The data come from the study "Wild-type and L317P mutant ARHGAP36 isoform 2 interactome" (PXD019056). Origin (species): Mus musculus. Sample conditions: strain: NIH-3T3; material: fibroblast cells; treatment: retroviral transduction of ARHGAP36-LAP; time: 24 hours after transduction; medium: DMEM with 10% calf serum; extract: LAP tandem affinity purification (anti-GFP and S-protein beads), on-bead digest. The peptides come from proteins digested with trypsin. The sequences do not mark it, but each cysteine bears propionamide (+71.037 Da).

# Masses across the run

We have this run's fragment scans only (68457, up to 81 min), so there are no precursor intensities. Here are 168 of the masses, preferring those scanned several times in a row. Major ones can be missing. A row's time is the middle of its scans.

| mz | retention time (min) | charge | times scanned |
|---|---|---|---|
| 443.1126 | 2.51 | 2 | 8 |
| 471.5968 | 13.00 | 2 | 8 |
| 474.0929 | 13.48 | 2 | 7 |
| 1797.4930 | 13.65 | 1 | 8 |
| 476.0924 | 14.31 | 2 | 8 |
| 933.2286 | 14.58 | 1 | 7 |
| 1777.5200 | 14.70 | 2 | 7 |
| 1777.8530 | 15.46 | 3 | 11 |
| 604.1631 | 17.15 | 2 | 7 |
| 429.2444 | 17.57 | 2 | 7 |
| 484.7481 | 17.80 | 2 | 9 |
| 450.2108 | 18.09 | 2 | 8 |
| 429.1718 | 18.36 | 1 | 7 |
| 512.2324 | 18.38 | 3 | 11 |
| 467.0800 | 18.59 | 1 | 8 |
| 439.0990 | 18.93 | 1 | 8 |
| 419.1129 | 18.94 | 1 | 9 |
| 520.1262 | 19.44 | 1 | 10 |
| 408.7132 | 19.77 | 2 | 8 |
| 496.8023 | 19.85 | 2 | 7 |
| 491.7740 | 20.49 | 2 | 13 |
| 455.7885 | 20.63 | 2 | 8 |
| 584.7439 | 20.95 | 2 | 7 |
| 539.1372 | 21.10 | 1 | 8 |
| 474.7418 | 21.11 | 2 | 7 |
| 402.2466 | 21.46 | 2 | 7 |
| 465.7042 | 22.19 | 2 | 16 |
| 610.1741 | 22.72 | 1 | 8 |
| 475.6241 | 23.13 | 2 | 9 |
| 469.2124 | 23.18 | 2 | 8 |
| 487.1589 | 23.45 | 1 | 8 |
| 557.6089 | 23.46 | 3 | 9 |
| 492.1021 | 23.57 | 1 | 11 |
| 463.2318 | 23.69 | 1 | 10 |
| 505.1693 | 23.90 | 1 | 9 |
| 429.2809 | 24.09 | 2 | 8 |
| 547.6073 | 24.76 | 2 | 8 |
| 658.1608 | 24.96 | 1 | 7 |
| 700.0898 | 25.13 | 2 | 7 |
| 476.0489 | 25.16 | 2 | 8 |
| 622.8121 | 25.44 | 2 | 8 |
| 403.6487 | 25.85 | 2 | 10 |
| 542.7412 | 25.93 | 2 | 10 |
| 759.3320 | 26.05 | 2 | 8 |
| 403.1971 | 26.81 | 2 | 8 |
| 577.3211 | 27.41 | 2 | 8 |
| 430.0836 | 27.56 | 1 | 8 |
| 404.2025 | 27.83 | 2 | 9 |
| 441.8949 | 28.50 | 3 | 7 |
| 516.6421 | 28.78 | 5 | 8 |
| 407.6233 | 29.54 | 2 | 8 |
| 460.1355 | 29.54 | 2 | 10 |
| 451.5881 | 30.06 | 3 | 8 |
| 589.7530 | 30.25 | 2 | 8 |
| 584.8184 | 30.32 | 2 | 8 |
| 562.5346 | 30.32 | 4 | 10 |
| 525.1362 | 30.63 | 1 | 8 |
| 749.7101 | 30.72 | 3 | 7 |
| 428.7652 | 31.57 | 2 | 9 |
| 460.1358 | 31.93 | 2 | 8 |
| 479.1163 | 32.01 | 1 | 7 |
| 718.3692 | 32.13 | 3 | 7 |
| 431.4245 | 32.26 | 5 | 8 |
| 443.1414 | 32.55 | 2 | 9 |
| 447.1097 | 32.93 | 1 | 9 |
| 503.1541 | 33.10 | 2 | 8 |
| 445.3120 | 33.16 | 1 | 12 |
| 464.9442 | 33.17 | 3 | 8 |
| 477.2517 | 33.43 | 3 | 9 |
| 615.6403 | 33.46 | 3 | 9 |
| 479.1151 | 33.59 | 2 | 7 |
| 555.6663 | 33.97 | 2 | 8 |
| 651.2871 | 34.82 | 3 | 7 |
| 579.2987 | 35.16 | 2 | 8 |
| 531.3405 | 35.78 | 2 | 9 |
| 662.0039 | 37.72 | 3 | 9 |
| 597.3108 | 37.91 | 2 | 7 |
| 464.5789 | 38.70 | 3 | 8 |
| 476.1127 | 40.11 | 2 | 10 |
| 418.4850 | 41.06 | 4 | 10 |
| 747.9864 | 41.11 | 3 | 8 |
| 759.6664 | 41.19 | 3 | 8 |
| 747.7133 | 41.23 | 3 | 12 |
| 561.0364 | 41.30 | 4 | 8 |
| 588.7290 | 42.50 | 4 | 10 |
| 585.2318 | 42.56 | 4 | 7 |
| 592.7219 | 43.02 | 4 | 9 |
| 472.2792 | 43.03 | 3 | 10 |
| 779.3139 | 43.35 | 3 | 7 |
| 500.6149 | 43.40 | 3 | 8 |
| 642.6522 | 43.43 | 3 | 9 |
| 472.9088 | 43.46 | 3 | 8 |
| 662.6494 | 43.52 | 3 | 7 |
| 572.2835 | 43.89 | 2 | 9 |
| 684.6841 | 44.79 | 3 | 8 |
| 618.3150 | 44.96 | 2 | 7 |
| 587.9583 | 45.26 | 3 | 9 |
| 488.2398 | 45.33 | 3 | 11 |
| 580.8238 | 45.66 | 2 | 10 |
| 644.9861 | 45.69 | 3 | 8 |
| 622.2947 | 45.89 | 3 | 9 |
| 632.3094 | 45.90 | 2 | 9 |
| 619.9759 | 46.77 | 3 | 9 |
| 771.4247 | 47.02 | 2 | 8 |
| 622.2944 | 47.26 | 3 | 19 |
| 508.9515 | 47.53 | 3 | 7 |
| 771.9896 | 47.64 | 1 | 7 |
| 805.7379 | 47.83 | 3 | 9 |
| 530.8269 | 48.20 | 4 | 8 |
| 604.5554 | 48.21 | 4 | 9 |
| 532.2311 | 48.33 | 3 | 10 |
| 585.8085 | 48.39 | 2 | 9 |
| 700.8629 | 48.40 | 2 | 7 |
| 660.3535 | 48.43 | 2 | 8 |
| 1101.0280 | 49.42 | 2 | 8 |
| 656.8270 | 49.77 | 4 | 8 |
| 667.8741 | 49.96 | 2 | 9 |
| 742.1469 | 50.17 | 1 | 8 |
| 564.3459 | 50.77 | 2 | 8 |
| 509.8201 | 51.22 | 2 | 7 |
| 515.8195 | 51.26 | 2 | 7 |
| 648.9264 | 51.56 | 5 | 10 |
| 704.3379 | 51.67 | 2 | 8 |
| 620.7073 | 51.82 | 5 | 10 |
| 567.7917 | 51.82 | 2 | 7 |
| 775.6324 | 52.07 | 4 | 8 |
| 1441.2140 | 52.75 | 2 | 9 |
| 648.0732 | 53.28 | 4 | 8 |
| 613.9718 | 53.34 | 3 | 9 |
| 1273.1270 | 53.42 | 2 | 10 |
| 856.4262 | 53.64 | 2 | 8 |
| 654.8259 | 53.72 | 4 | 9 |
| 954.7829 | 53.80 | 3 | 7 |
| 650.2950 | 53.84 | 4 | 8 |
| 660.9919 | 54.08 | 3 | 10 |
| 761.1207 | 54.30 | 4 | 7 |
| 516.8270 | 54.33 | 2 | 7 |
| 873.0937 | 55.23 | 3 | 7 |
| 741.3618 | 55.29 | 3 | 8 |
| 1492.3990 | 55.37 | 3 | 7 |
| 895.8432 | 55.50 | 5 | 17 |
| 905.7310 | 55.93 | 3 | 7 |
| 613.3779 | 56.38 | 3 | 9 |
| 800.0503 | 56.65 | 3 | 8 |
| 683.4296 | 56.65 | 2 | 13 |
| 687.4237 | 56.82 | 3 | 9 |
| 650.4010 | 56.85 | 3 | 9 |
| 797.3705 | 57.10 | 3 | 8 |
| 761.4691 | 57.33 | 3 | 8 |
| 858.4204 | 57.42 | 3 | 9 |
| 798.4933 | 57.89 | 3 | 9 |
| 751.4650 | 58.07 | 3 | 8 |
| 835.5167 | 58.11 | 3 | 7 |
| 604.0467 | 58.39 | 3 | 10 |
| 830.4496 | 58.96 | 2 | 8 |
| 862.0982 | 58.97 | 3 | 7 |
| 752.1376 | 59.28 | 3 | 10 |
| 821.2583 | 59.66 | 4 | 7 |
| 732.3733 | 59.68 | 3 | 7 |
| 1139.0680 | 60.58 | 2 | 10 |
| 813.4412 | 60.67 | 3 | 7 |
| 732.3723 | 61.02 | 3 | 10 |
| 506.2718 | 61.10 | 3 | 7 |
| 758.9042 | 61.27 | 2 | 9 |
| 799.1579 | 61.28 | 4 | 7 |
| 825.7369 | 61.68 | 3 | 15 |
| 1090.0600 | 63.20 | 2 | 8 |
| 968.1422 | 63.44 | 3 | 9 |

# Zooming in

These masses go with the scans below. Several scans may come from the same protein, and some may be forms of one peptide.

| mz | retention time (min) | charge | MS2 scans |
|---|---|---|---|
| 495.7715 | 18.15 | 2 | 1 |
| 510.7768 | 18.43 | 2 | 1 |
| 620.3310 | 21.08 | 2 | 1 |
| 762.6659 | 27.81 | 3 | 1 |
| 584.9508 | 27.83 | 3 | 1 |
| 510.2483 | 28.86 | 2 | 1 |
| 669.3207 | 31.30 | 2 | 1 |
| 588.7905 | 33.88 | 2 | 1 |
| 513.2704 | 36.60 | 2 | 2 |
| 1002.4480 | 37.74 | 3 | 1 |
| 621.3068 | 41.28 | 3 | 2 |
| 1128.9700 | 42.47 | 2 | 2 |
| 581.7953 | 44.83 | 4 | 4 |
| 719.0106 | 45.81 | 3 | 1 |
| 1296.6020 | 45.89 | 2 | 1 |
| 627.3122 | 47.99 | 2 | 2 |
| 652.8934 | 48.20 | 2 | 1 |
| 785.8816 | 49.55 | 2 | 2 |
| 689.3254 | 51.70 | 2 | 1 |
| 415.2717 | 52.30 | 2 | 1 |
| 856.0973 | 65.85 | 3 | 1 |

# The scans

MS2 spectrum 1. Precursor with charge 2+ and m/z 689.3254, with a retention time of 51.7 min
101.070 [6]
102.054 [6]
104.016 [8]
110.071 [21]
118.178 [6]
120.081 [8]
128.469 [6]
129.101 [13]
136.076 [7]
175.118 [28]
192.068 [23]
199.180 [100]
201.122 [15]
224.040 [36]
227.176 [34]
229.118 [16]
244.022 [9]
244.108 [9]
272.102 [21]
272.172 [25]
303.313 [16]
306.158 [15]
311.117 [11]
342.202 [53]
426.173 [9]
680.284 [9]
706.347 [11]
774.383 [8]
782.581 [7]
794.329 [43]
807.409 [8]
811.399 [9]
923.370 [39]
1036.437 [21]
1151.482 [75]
Peptide matches:
#1 LLDLENENMMR (firm, 99%)
Fragment matches:
199.180 → a2
1151.482 → y9
342.202 → b3
794.329 → y6
923.370 → y7
227.176 → b2
175.118 → y1
229.118 → internal LD
201.122 → internal LD-CO
306.158 → y2
680.284 → y5
102.054 → Imm-E

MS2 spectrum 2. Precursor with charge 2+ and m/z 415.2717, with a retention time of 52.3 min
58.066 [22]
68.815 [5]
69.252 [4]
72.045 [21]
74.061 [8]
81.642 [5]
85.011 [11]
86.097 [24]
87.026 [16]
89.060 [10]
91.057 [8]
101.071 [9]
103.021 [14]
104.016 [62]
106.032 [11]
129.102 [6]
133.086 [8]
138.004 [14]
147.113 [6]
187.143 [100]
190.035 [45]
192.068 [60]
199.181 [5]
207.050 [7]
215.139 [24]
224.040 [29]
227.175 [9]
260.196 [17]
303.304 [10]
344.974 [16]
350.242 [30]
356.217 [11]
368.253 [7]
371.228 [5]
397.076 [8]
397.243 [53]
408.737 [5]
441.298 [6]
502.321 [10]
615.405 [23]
Peptide matches:
#1 ILTIEIK (speculative, 35%)
#2 ITIEILK (speculative, 20%)
#3 ITLELLK (speculative, 20%)
#4 something unlisted (speculative, 25%)
Fragment matches under the best match:
86.097 → Imm-L/I
260.196 → y2
502.321 → y4
227.175 → b2
74.061 → Imm-T
147.113 → y1
129.102 → y1-H2O
371.228 → y3-H2O
199.181 → a2

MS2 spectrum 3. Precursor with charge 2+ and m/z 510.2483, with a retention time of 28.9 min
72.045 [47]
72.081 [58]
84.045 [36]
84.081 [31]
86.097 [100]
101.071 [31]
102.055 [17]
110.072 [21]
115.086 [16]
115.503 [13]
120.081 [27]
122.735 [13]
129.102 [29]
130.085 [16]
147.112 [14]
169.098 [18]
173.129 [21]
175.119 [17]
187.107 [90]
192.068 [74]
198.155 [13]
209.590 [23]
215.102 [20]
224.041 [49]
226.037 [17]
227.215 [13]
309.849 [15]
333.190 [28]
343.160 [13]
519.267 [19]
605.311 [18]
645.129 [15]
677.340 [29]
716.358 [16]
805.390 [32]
Peptide matches:
#1 DVQSAWGTR (firm, 98%)
Fragment matches:
187.107 → a2
72.081 → Imm-V
84.045 → Imm-Q-NH3
805.390 → y7
101.071 → Imm-Q
677.340 → y6
333.190 → y3
215.102 → b2
519.267 → y4
175.119 → y1
343.160 → b3

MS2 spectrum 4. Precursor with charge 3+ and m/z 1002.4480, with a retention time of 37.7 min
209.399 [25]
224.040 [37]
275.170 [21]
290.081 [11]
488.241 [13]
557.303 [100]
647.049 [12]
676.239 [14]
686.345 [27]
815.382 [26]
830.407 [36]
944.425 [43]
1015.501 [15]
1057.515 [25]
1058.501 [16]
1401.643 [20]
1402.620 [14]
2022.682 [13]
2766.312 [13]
Peptide matches:
#1 VTEGTIREEQEECDEELEEEPGQGAK (good, 90%)
Fragment matches:
557.303 → y6
944.425 → y9
686.345 → y7
815.382 → y8
1057.515 → y10
275.170 → y3
1401.643 → b12
1015.501 → b9
488.241 → b5
290.081 → internal CD

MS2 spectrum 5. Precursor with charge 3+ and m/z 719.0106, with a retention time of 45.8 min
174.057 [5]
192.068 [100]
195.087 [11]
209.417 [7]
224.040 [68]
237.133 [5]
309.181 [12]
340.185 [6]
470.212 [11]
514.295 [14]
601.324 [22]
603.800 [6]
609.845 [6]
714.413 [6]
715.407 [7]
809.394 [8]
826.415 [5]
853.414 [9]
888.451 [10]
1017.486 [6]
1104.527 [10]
Peptide matches:
#1 GHFQPLENQSECLSPELR (firm, 99%)
Fragment matches:
601.324 → y5
514.295 → y4
470.212 → b4
195.087 → b2
1104.527 → y9
888.451 → y7
809.394 → b7
340.185 → internal PLE
1017.486 → y8
714.413 → y6

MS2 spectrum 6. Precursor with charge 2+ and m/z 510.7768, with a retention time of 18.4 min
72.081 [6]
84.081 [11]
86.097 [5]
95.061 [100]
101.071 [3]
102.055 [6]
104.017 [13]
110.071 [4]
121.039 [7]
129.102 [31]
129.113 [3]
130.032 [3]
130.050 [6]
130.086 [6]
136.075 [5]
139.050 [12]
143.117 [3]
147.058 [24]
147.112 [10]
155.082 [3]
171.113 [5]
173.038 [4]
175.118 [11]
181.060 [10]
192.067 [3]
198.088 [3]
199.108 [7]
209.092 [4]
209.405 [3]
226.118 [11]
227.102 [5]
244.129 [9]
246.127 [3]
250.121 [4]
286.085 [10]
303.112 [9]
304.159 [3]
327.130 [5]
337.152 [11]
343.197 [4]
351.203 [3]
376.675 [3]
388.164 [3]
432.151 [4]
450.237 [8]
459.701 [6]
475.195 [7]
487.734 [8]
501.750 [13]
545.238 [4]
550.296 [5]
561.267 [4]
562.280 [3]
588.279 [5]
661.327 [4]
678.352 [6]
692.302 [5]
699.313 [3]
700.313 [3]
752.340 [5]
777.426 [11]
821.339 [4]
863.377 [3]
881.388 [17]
Peptide matches: not identified

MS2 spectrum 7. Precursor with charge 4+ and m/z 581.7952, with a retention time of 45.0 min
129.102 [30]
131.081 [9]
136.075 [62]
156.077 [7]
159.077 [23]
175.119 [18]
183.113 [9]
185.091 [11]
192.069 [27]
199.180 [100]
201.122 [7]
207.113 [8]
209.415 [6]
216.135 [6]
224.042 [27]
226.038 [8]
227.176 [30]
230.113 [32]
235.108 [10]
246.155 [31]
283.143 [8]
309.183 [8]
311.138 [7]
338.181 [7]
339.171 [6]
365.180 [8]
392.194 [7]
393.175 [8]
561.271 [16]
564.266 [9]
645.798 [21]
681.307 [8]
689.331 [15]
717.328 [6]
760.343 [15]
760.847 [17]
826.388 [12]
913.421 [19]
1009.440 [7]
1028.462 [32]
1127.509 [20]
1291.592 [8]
Peptide matches: no reliable match

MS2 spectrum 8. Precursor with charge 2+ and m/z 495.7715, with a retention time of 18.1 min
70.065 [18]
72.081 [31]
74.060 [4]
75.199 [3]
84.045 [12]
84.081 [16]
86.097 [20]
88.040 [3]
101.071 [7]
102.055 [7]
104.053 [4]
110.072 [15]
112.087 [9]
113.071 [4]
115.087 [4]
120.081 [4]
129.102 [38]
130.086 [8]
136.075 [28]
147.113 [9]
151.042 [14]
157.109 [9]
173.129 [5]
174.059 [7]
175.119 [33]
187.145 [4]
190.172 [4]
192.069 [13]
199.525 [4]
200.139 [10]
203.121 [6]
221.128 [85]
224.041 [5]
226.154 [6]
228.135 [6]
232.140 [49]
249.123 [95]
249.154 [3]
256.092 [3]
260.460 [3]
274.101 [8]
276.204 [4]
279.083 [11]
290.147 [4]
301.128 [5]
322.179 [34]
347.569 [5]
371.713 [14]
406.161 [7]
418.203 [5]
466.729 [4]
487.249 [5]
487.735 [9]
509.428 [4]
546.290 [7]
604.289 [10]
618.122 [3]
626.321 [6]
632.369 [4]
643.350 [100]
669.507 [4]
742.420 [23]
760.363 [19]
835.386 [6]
Peptide matches:
#1 TFVPKNER (firm, 99%)
Fragment matches:
643.350 → y5
249.123 → b2
221.128 → a2
322.179 → y5^2
175.119 → y1
72.081 → Imm-V
742.420 → y6
70.065 → Imm-P
84.081 → Imm-K-NH3
371.713 → y6^2
84.045 → Imm-E-H2O
157.109 → y1-H2O
112.087 → Imm-R-NH3
102.055 → Imm-E
226.154 → internal PK
626.321 → y5-NH3
418.203 → y3
120.081 → Imm-F
74.060 → a1

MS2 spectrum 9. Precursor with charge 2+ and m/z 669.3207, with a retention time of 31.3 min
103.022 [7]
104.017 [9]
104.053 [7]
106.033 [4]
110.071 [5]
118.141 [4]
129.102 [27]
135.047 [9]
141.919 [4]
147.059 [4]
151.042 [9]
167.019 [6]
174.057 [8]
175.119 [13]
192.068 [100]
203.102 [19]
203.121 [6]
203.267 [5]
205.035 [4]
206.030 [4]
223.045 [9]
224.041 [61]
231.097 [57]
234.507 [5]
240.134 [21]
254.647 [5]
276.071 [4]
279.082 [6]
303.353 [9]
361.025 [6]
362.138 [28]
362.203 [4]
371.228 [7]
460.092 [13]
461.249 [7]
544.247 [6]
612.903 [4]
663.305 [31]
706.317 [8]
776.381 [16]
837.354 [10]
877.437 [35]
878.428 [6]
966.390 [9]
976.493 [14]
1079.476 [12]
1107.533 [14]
Peptide matches:
#1 TEMVTISDASQR (firm, 99%)
Fragment matches:
231.097 → b2
877.437 → y8
663.305 → y6
362.138 → b3
203.102 → a2
776.381 → y7
976.493 → y9
1107.533 → y10
175.119 → y1
461.249 → y4
104.053 → Imm-M
544.247 → b5-H2O

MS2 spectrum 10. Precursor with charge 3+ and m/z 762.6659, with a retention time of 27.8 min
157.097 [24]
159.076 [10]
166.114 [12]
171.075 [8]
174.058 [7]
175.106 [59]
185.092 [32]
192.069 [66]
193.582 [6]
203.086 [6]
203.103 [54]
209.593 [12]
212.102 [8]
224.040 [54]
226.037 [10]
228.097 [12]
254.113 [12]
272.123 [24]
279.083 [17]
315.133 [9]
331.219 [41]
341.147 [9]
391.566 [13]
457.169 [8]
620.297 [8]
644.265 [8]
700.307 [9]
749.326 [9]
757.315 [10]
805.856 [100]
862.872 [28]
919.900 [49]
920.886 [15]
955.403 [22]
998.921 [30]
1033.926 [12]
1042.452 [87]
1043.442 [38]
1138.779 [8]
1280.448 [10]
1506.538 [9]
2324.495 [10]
Peptide matches:
#1 TTSSANNPNLMYQDECDRR (firm, 99%)
Fragment matches:
805.856 → y12^2
1042.452 → y17^2
175.106 → a2
203.103 → b2
919.900 → y14^2
331.219 → y2
185.092 → b2-H2O
998.921 → y16^2
862.872 → y13^2
272.123 → b3-H2O
955.403 → y15^2
166.114 → y2^2
1033.926 → y17-NH3^2
159.076 → internal SA
757.315 → y11^2
749.326 → y5
700.307 → y10^2
212.102 → internal NP
620.297 → y4

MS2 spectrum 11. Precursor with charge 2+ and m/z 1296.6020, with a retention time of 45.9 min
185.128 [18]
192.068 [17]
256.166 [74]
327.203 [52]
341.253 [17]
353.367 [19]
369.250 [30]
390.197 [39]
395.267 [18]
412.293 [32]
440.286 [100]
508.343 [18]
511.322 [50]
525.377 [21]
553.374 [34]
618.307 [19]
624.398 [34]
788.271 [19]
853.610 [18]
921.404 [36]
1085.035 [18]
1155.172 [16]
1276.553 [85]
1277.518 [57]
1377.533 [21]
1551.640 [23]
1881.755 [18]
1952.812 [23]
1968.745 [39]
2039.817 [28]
Peptide matches:
#1 LAALALASSENSSTPEECEEVNEK (firm, 99%)
Fragment matches:
440.286 → b5
1276.553 → y10
256.166 → b3
327.203 → internal AALA
390.197 → y3
921.404 → y7
624.398 → b7
553.374 → b6
412.293 → a5
369.250 → b4
2039.817 → y18
1551.640 → y13
525.377 → a6
788.271 → internal PEECEE
618.307 → y5
185.128 → b2
1881.755 → y16
341.253 → a4

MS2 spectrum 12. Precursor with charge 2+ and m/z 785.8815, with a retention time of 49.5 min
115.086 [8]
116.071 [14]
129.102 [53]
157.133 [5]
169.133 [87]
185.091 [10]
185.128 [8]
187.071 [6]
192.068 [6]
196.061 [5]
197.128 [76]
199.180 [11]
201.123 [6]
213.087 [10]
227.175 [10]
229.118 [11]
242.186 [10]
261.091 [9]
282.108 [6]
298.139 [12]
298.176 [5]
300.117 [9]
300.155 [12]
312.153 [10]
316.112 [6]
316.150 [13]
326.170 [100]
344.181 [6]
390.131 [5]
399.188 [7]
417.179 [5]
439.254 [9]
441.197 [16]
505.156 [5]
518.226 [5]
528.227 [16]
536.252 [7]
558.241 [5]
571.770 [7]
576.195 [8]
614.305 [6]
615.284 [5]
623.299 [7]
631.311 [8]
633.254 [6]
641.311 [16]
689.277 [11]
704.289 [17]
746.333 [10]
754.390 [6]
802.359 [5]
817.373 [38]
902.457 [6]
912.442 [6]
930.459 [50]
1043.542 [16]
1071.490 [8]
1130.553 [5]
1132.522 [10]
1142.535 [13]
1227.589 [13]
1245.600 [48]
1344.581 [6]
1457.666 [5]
Peptide matches: unidentified

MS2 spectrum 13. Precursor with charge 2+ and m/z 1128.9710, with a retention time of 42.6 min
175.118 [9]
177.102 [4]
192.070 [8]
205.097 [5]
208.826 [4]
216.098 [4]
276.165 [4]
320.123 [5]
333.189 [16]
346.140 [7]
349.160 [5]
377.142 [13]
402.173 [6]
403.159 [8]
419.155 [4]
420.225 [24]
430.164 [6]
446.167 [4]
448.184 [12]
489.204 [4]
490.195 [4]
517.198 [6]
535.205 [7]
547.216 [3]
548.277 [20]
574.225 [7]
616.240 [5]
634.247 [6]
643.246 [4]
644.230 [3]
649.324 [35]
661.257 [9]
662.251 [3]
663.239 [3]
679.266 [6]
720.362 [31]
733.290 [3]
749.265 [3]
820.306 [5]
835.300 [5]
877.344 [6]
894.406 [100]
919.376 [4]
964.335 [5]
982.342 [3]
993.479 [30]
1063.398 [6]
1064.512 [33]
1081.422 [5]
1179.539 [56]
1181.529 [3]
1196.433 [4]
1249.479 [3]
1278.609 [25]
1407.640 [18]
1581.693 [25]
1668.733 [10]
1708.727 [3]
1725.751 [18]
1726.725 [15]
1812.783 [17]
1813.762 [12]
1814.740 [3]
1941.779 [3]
Peptide matches: none found

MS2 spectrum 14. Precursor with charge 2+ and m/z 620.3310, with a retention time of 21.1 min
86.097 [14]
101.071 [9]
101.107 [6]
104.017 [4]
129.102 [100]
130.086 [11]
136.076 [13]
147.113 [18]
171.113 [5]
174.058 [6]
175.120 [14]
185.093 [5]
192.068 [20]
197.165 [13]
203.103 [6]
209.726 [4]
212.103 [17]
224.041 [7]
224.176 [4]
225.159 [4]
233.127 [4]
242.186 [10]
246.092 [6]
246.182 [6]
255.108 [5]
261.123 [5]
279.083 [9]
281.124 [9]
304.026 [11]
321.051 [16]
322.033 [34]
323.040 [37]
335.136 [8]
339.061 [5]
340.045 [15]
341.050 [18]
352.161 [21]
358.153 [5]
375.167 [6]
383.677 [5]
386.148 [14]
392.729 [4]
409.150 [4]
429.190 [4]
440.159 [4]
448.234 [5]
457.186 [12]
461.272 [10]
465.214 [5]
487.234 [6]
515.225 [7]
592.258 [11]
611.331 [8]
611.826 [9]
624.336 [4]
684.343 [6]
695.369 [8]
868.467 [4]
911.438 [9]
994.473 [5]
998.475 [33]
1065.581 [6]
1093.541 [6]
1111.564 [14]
Peptide matches:
#1 KLSSEAYSQVK (firm, 99%)
Fragment matches:
129.102 → y1-H2O
998.475 → y9
147.113 → y1
86.097 → Imm-L/I
1111.564 → y10
136.076 → Imm-Y
130.086 → y1-NH3
242.186 → b2
461.272 → y4
611.826 → prec-NH3^2
911.438 → y8
101.071 → Imm-Q
611.331 → prec-H2O^2
695.369 → y6
246.182 → y2
1093.541 → b10
101.107 → a1
994.473 → b9
224.176 → b2-H2O
624.336 → y5
225.159 → b2-NH3

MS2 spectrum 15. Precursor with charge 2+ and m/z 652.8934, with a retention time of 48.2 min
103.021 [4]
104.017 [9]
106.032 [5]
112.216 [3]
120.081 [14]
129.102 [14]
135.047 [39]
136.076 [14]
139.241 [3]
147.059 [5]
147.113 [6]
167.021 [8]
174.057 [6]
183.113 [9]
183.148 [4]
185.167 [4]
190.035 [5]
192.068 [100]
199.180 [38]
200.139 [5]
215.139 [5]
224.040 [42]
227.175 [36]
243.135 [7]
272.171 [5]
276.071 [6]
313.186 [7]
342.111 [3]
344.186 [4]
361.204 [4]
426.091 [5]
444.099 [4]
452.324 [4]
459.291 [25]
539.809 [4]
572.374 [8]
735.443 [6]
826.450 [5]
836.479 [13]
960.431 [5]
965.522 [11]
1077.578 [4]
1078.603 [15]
Peptide matches:
#1 LLLETYLPSKK (firm, 99%)
Fragment matches:
199.180 → a2
227.175 → b2
459.291 → y4
1078.603 → y9
136.076 → Imm-Y
129.102 → y1-H2O
836.479 → y7
965.522 → y8
572.374 → y5
313.186 → internal PSK
147.113 → y1
735.443 → y6
539.809 → y9^2

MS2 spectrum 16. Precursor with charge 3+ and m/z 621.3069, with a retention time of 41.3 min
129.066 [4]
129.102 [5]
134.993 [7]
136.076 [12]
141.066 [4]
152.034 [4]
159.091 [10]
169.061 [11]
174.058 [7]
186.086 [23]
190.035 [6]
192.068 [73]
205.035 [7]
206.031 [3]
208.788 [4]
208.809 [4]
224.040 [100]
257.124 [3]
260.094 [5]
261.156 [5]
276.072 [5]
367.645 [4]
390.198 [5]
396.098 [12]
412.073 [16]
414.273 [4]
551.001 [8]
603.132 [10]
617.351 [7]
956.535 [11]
Peptide matches:
#1 GQAGWEGGYPEIVKENK (good, 90%)
Fragment matches:
186.086 → b2
136.076 → Imm-Y
169.061 → b2-NH3
956.535 → y8
159.091 → Imm-W
617.351 → y5
129.102 → y1-H2O
390.198 → y3
261.156 → y2
257.124 → b3

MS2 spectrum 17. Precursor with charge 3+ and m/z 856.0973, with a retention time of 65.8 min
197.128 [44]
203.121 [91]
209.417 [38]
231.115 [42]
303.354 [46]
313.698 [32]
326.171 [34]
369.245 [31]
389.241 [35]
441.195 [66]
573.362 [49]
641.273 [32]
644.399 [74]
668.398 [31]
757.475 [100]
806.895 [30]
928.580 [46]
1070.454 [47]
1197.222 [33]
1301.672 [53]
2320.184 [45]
Peptide matches:
#1 MVYSTCSLNPVEDEAVIAALLEK (good, 90%)
Fragment matches:
757.475 → y7
203.121 → a2
644.399 → y6
441.195 → internal PVED
573.362 → y5
1070.454 → b9
197.128 → internal PV
231.115 → b2
389.241 → y3
326.171 → internal PVE
313.698 → y6-H2O^2
641.273 → internal PVEDEA

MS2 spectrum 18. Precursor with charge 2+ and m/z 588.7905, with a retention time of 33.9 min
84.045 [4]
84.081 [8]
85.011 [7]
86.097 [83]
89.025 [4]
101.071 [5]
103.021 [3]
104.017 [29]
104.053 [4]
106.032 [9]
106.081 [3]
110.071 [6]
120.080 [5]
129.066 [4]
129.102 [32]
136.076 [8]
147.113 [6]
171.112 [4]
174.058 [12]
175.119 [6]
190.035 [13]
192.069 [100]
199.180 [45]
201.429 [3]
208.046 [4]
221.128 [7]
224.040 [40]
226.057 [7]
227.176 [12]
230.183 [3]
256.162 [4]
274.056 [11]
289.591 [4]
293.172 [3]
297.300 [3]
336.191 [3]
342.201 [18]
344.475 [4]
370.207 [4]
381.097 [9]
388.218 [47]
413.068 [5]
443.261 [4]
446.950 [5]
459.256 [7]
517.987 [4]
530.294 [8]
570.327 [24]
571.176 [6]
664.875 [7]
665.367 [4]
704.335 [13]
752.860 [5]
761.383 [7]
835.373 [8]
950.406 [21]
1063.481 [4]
Peptide matches:
#1 ILDMCAAPGSK (firm, 99%)
Fragment matches:
86.097 → Imm-L/I
388.218 → y4
199.180 → a2
129.102 → y1-H2O
950.406 → y9
342.201 → b3
704.335 → y7
227.176 → b2
835.373 → y8
84.081 → Imm-K-NH3
530.294 → y6
221.128 → y5-H2O^2
459.256 → y5
147.113 → y1
370.207 → y4-H2O
1063.481 → y10
104.053 → Imm-M

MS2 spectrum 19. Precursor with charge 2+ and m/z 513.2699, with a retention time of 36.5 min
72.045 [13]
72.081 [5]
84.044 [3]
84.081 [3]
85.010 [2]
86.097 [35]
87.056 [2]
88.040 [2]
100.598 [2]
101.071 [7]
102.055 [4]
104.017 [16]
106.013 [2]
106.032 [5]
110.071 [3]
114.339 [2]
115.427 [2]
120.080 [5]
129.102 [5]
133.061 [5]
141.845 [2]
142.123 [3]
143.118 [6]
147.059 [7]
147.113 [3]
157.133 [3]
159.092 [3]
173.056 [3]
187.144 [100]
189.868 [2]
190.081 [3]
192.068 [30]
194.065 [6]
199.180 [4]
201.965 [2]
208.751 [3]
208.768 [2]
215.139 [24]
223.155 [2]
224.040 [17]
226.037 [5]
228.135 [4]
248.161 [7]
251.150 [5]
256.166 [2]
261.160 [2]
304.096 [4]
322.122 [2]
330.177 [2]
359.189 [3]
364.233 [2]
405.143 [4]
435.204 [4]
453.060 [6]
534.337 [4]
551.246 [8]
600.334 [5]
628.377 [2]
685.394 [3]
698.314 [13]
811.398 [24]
Peptide matches:
#1 TIIFCETK (firm, 99%)
Fragment matches:
187.144 → a2
86.097 → Imm-L/I
215.139 → b2
811.398 → y6
698.314 → y5
551.246 → y4
248.161 → y2
129.102 → y1-H2O
120.080 → Imm-F
102.055 → Imm-E
304.096 → internal CE
405.143 → internal CET
435.204 → internal IFC
84.081 → Imm-K-NH3
84.044 → Imm-E-H2O
147.113 → y1
359.189 → y3-H2O
261.160 → internal IF
322.122 → internal FC

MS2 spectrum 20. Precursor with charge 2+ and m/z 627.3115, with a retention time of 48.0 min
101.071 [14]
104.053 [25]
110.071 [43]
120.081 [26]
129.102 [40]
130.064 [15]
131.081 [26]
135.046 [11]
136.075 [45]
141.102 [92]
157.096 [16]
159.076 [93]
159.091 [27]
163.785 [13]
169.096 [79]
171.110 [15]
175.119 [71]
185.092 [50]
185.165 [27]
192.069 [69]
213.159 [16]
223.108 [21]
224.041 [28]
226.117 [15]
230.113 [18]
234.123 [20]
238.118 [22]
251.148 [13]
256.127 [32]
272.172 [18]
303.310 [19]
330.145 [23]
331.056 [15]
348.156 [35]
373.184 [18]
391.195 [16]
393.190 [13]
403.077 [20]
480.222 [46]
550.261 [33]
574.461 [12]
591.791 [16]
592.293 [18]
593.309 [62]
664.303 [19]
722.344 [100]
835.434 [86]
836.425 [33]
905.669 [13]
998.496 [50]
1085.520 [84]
Peptide matches:
#1 APSYLEISSMR (firm, 99%)
Fragment matches:
722.344 → y6
141.102 → a2
835.434 → y7
1085.520 → y9
169.096 → b2
175.119 → y1
593.309 → y5
998.496 → y8
185.092 → internal PS
480.222 → y4
136.075 → Imm-Y
348.156 → internal PSY
256.127 → b3
104.053 → Imm-M
330.145 → internal PSY-H2O
238.118 → b3-H2O
592.293 → y10^2+i
157.096 → internal PS-CO
591.791 → y10^2
393.190 → y3

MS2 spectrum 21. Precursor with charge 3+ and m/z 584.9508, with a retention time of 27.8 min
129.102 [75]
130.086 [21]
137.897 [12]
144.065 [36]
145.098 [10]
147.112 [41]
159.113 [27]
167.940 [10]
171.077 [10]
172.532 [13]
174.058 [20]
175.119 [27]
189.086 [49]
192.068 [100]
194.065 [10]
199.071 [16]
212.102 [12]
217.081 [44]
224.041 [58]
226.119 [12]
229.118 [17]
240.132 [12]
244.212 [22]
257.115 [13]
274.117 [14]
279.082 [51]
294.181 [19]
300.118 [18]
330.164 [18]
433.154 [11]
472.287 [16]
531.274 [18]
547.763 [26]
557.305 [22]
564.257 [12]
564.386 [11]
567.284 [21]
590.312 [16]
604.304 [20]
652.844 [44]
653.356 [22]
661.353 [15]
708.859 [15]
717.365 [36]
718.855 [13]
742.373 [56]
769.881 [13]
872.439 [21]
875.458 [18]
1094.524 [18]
Peptide matches:
#1 DTTDIISQHPNPSAEK (good, 90%)
Fragment matches:
129.102 → y1-H2O
742.373 → y7
189.086 → a2
217.081 → b2
147.112 → y1
547.763 → y10^2
130.086 → y1-NH3
604.304 → y11^2
1094.524 → y10
531.274 → y5
330.164 → y3-NH3
300.118 → b3-H2O
199.071 → b2-H2O
433.154 → b4

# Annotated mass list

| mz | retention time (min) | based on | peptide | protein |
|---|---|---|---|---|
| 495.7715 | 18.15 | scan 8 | TFVPKNER | Nsun2 |
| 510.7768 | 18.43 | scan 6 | unknown | - |
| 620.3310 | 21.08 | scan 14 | KLSSEAYSQVK | Nsun2 |
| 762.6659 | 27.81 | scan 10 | TTSSANNPNLMYQDECDRR | Ddx17 |
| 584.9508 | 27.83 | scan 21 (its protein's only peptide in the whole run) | DTTDIISQHPNPSAEK | Tbc1d2b (rests on one peptide) |
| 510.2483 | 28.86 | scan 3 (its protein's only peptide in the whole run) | DVQSAWGTR | Kif1b (rests on one peptide) |
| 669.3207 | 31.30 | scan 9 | TEMVTISDASQR | Epb41l2 |
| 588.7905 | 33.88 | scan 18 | ILDMCAAPGSK | Nsun2 |
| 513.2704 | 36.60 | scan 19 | TIIFCETK | Ddx21 |
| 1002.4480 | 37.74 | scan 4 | VTEGTIREEQEECDEELEEEPGQGAK | Epb41l2 |
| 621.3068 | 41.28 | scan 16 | GQAGWEGGYPEIVKENK | Nsun2 |
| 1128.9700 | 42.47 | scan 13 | unknown | - |
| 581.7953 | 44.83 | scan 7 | unknown | - |
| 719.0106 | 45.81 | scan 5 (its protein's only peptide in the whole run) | GHFQPLENQSECLSPELR | Znf655 (rests on one peptide) |
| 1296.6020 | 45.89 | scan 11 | LAALALASSENSSTPEECEEVNEK | Nop56 |
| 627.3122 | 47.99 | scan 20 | APSYLEISSMR | Gtf2i |
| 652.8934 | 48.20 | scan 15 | LLLETYLPSKK | Nop56 |
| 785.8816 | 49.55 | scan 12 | unknown | - |
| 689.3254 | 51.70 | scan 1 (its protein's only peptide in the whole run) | LLDLENENMMR | Fmnl3 (rests on one peptide) |
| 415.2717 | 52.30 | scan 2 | ILTIEIK (only a guess) | - |
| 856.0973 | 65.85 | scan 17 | MVYSTCSLNPVEDEAVIAALLEK | Nsun2 |

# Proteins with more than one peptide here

- Scans 4 and 9: 2 peptides of Band 4.1-like protein 2 (Epb41l2, O70318). These scans cover residues 744-769 and 858-869 of its 988 residues.
- Scans 8, 14, 16, 17 and 18: 5 peptides of RNA cytosine C(5)-methyltransferase NSUN2 (Nsun2, Q1HFZ0). These scans cover residues 30-46, 180-190, 316-338, 639-649 and 687-694 of its 757 residues.
- Scans 11 and 15: 2 peptides of Nucleolar protein 56 (Nop56, Q9D6Z1). These scans cover residues 78-88 and 454-477 of its 580 residues.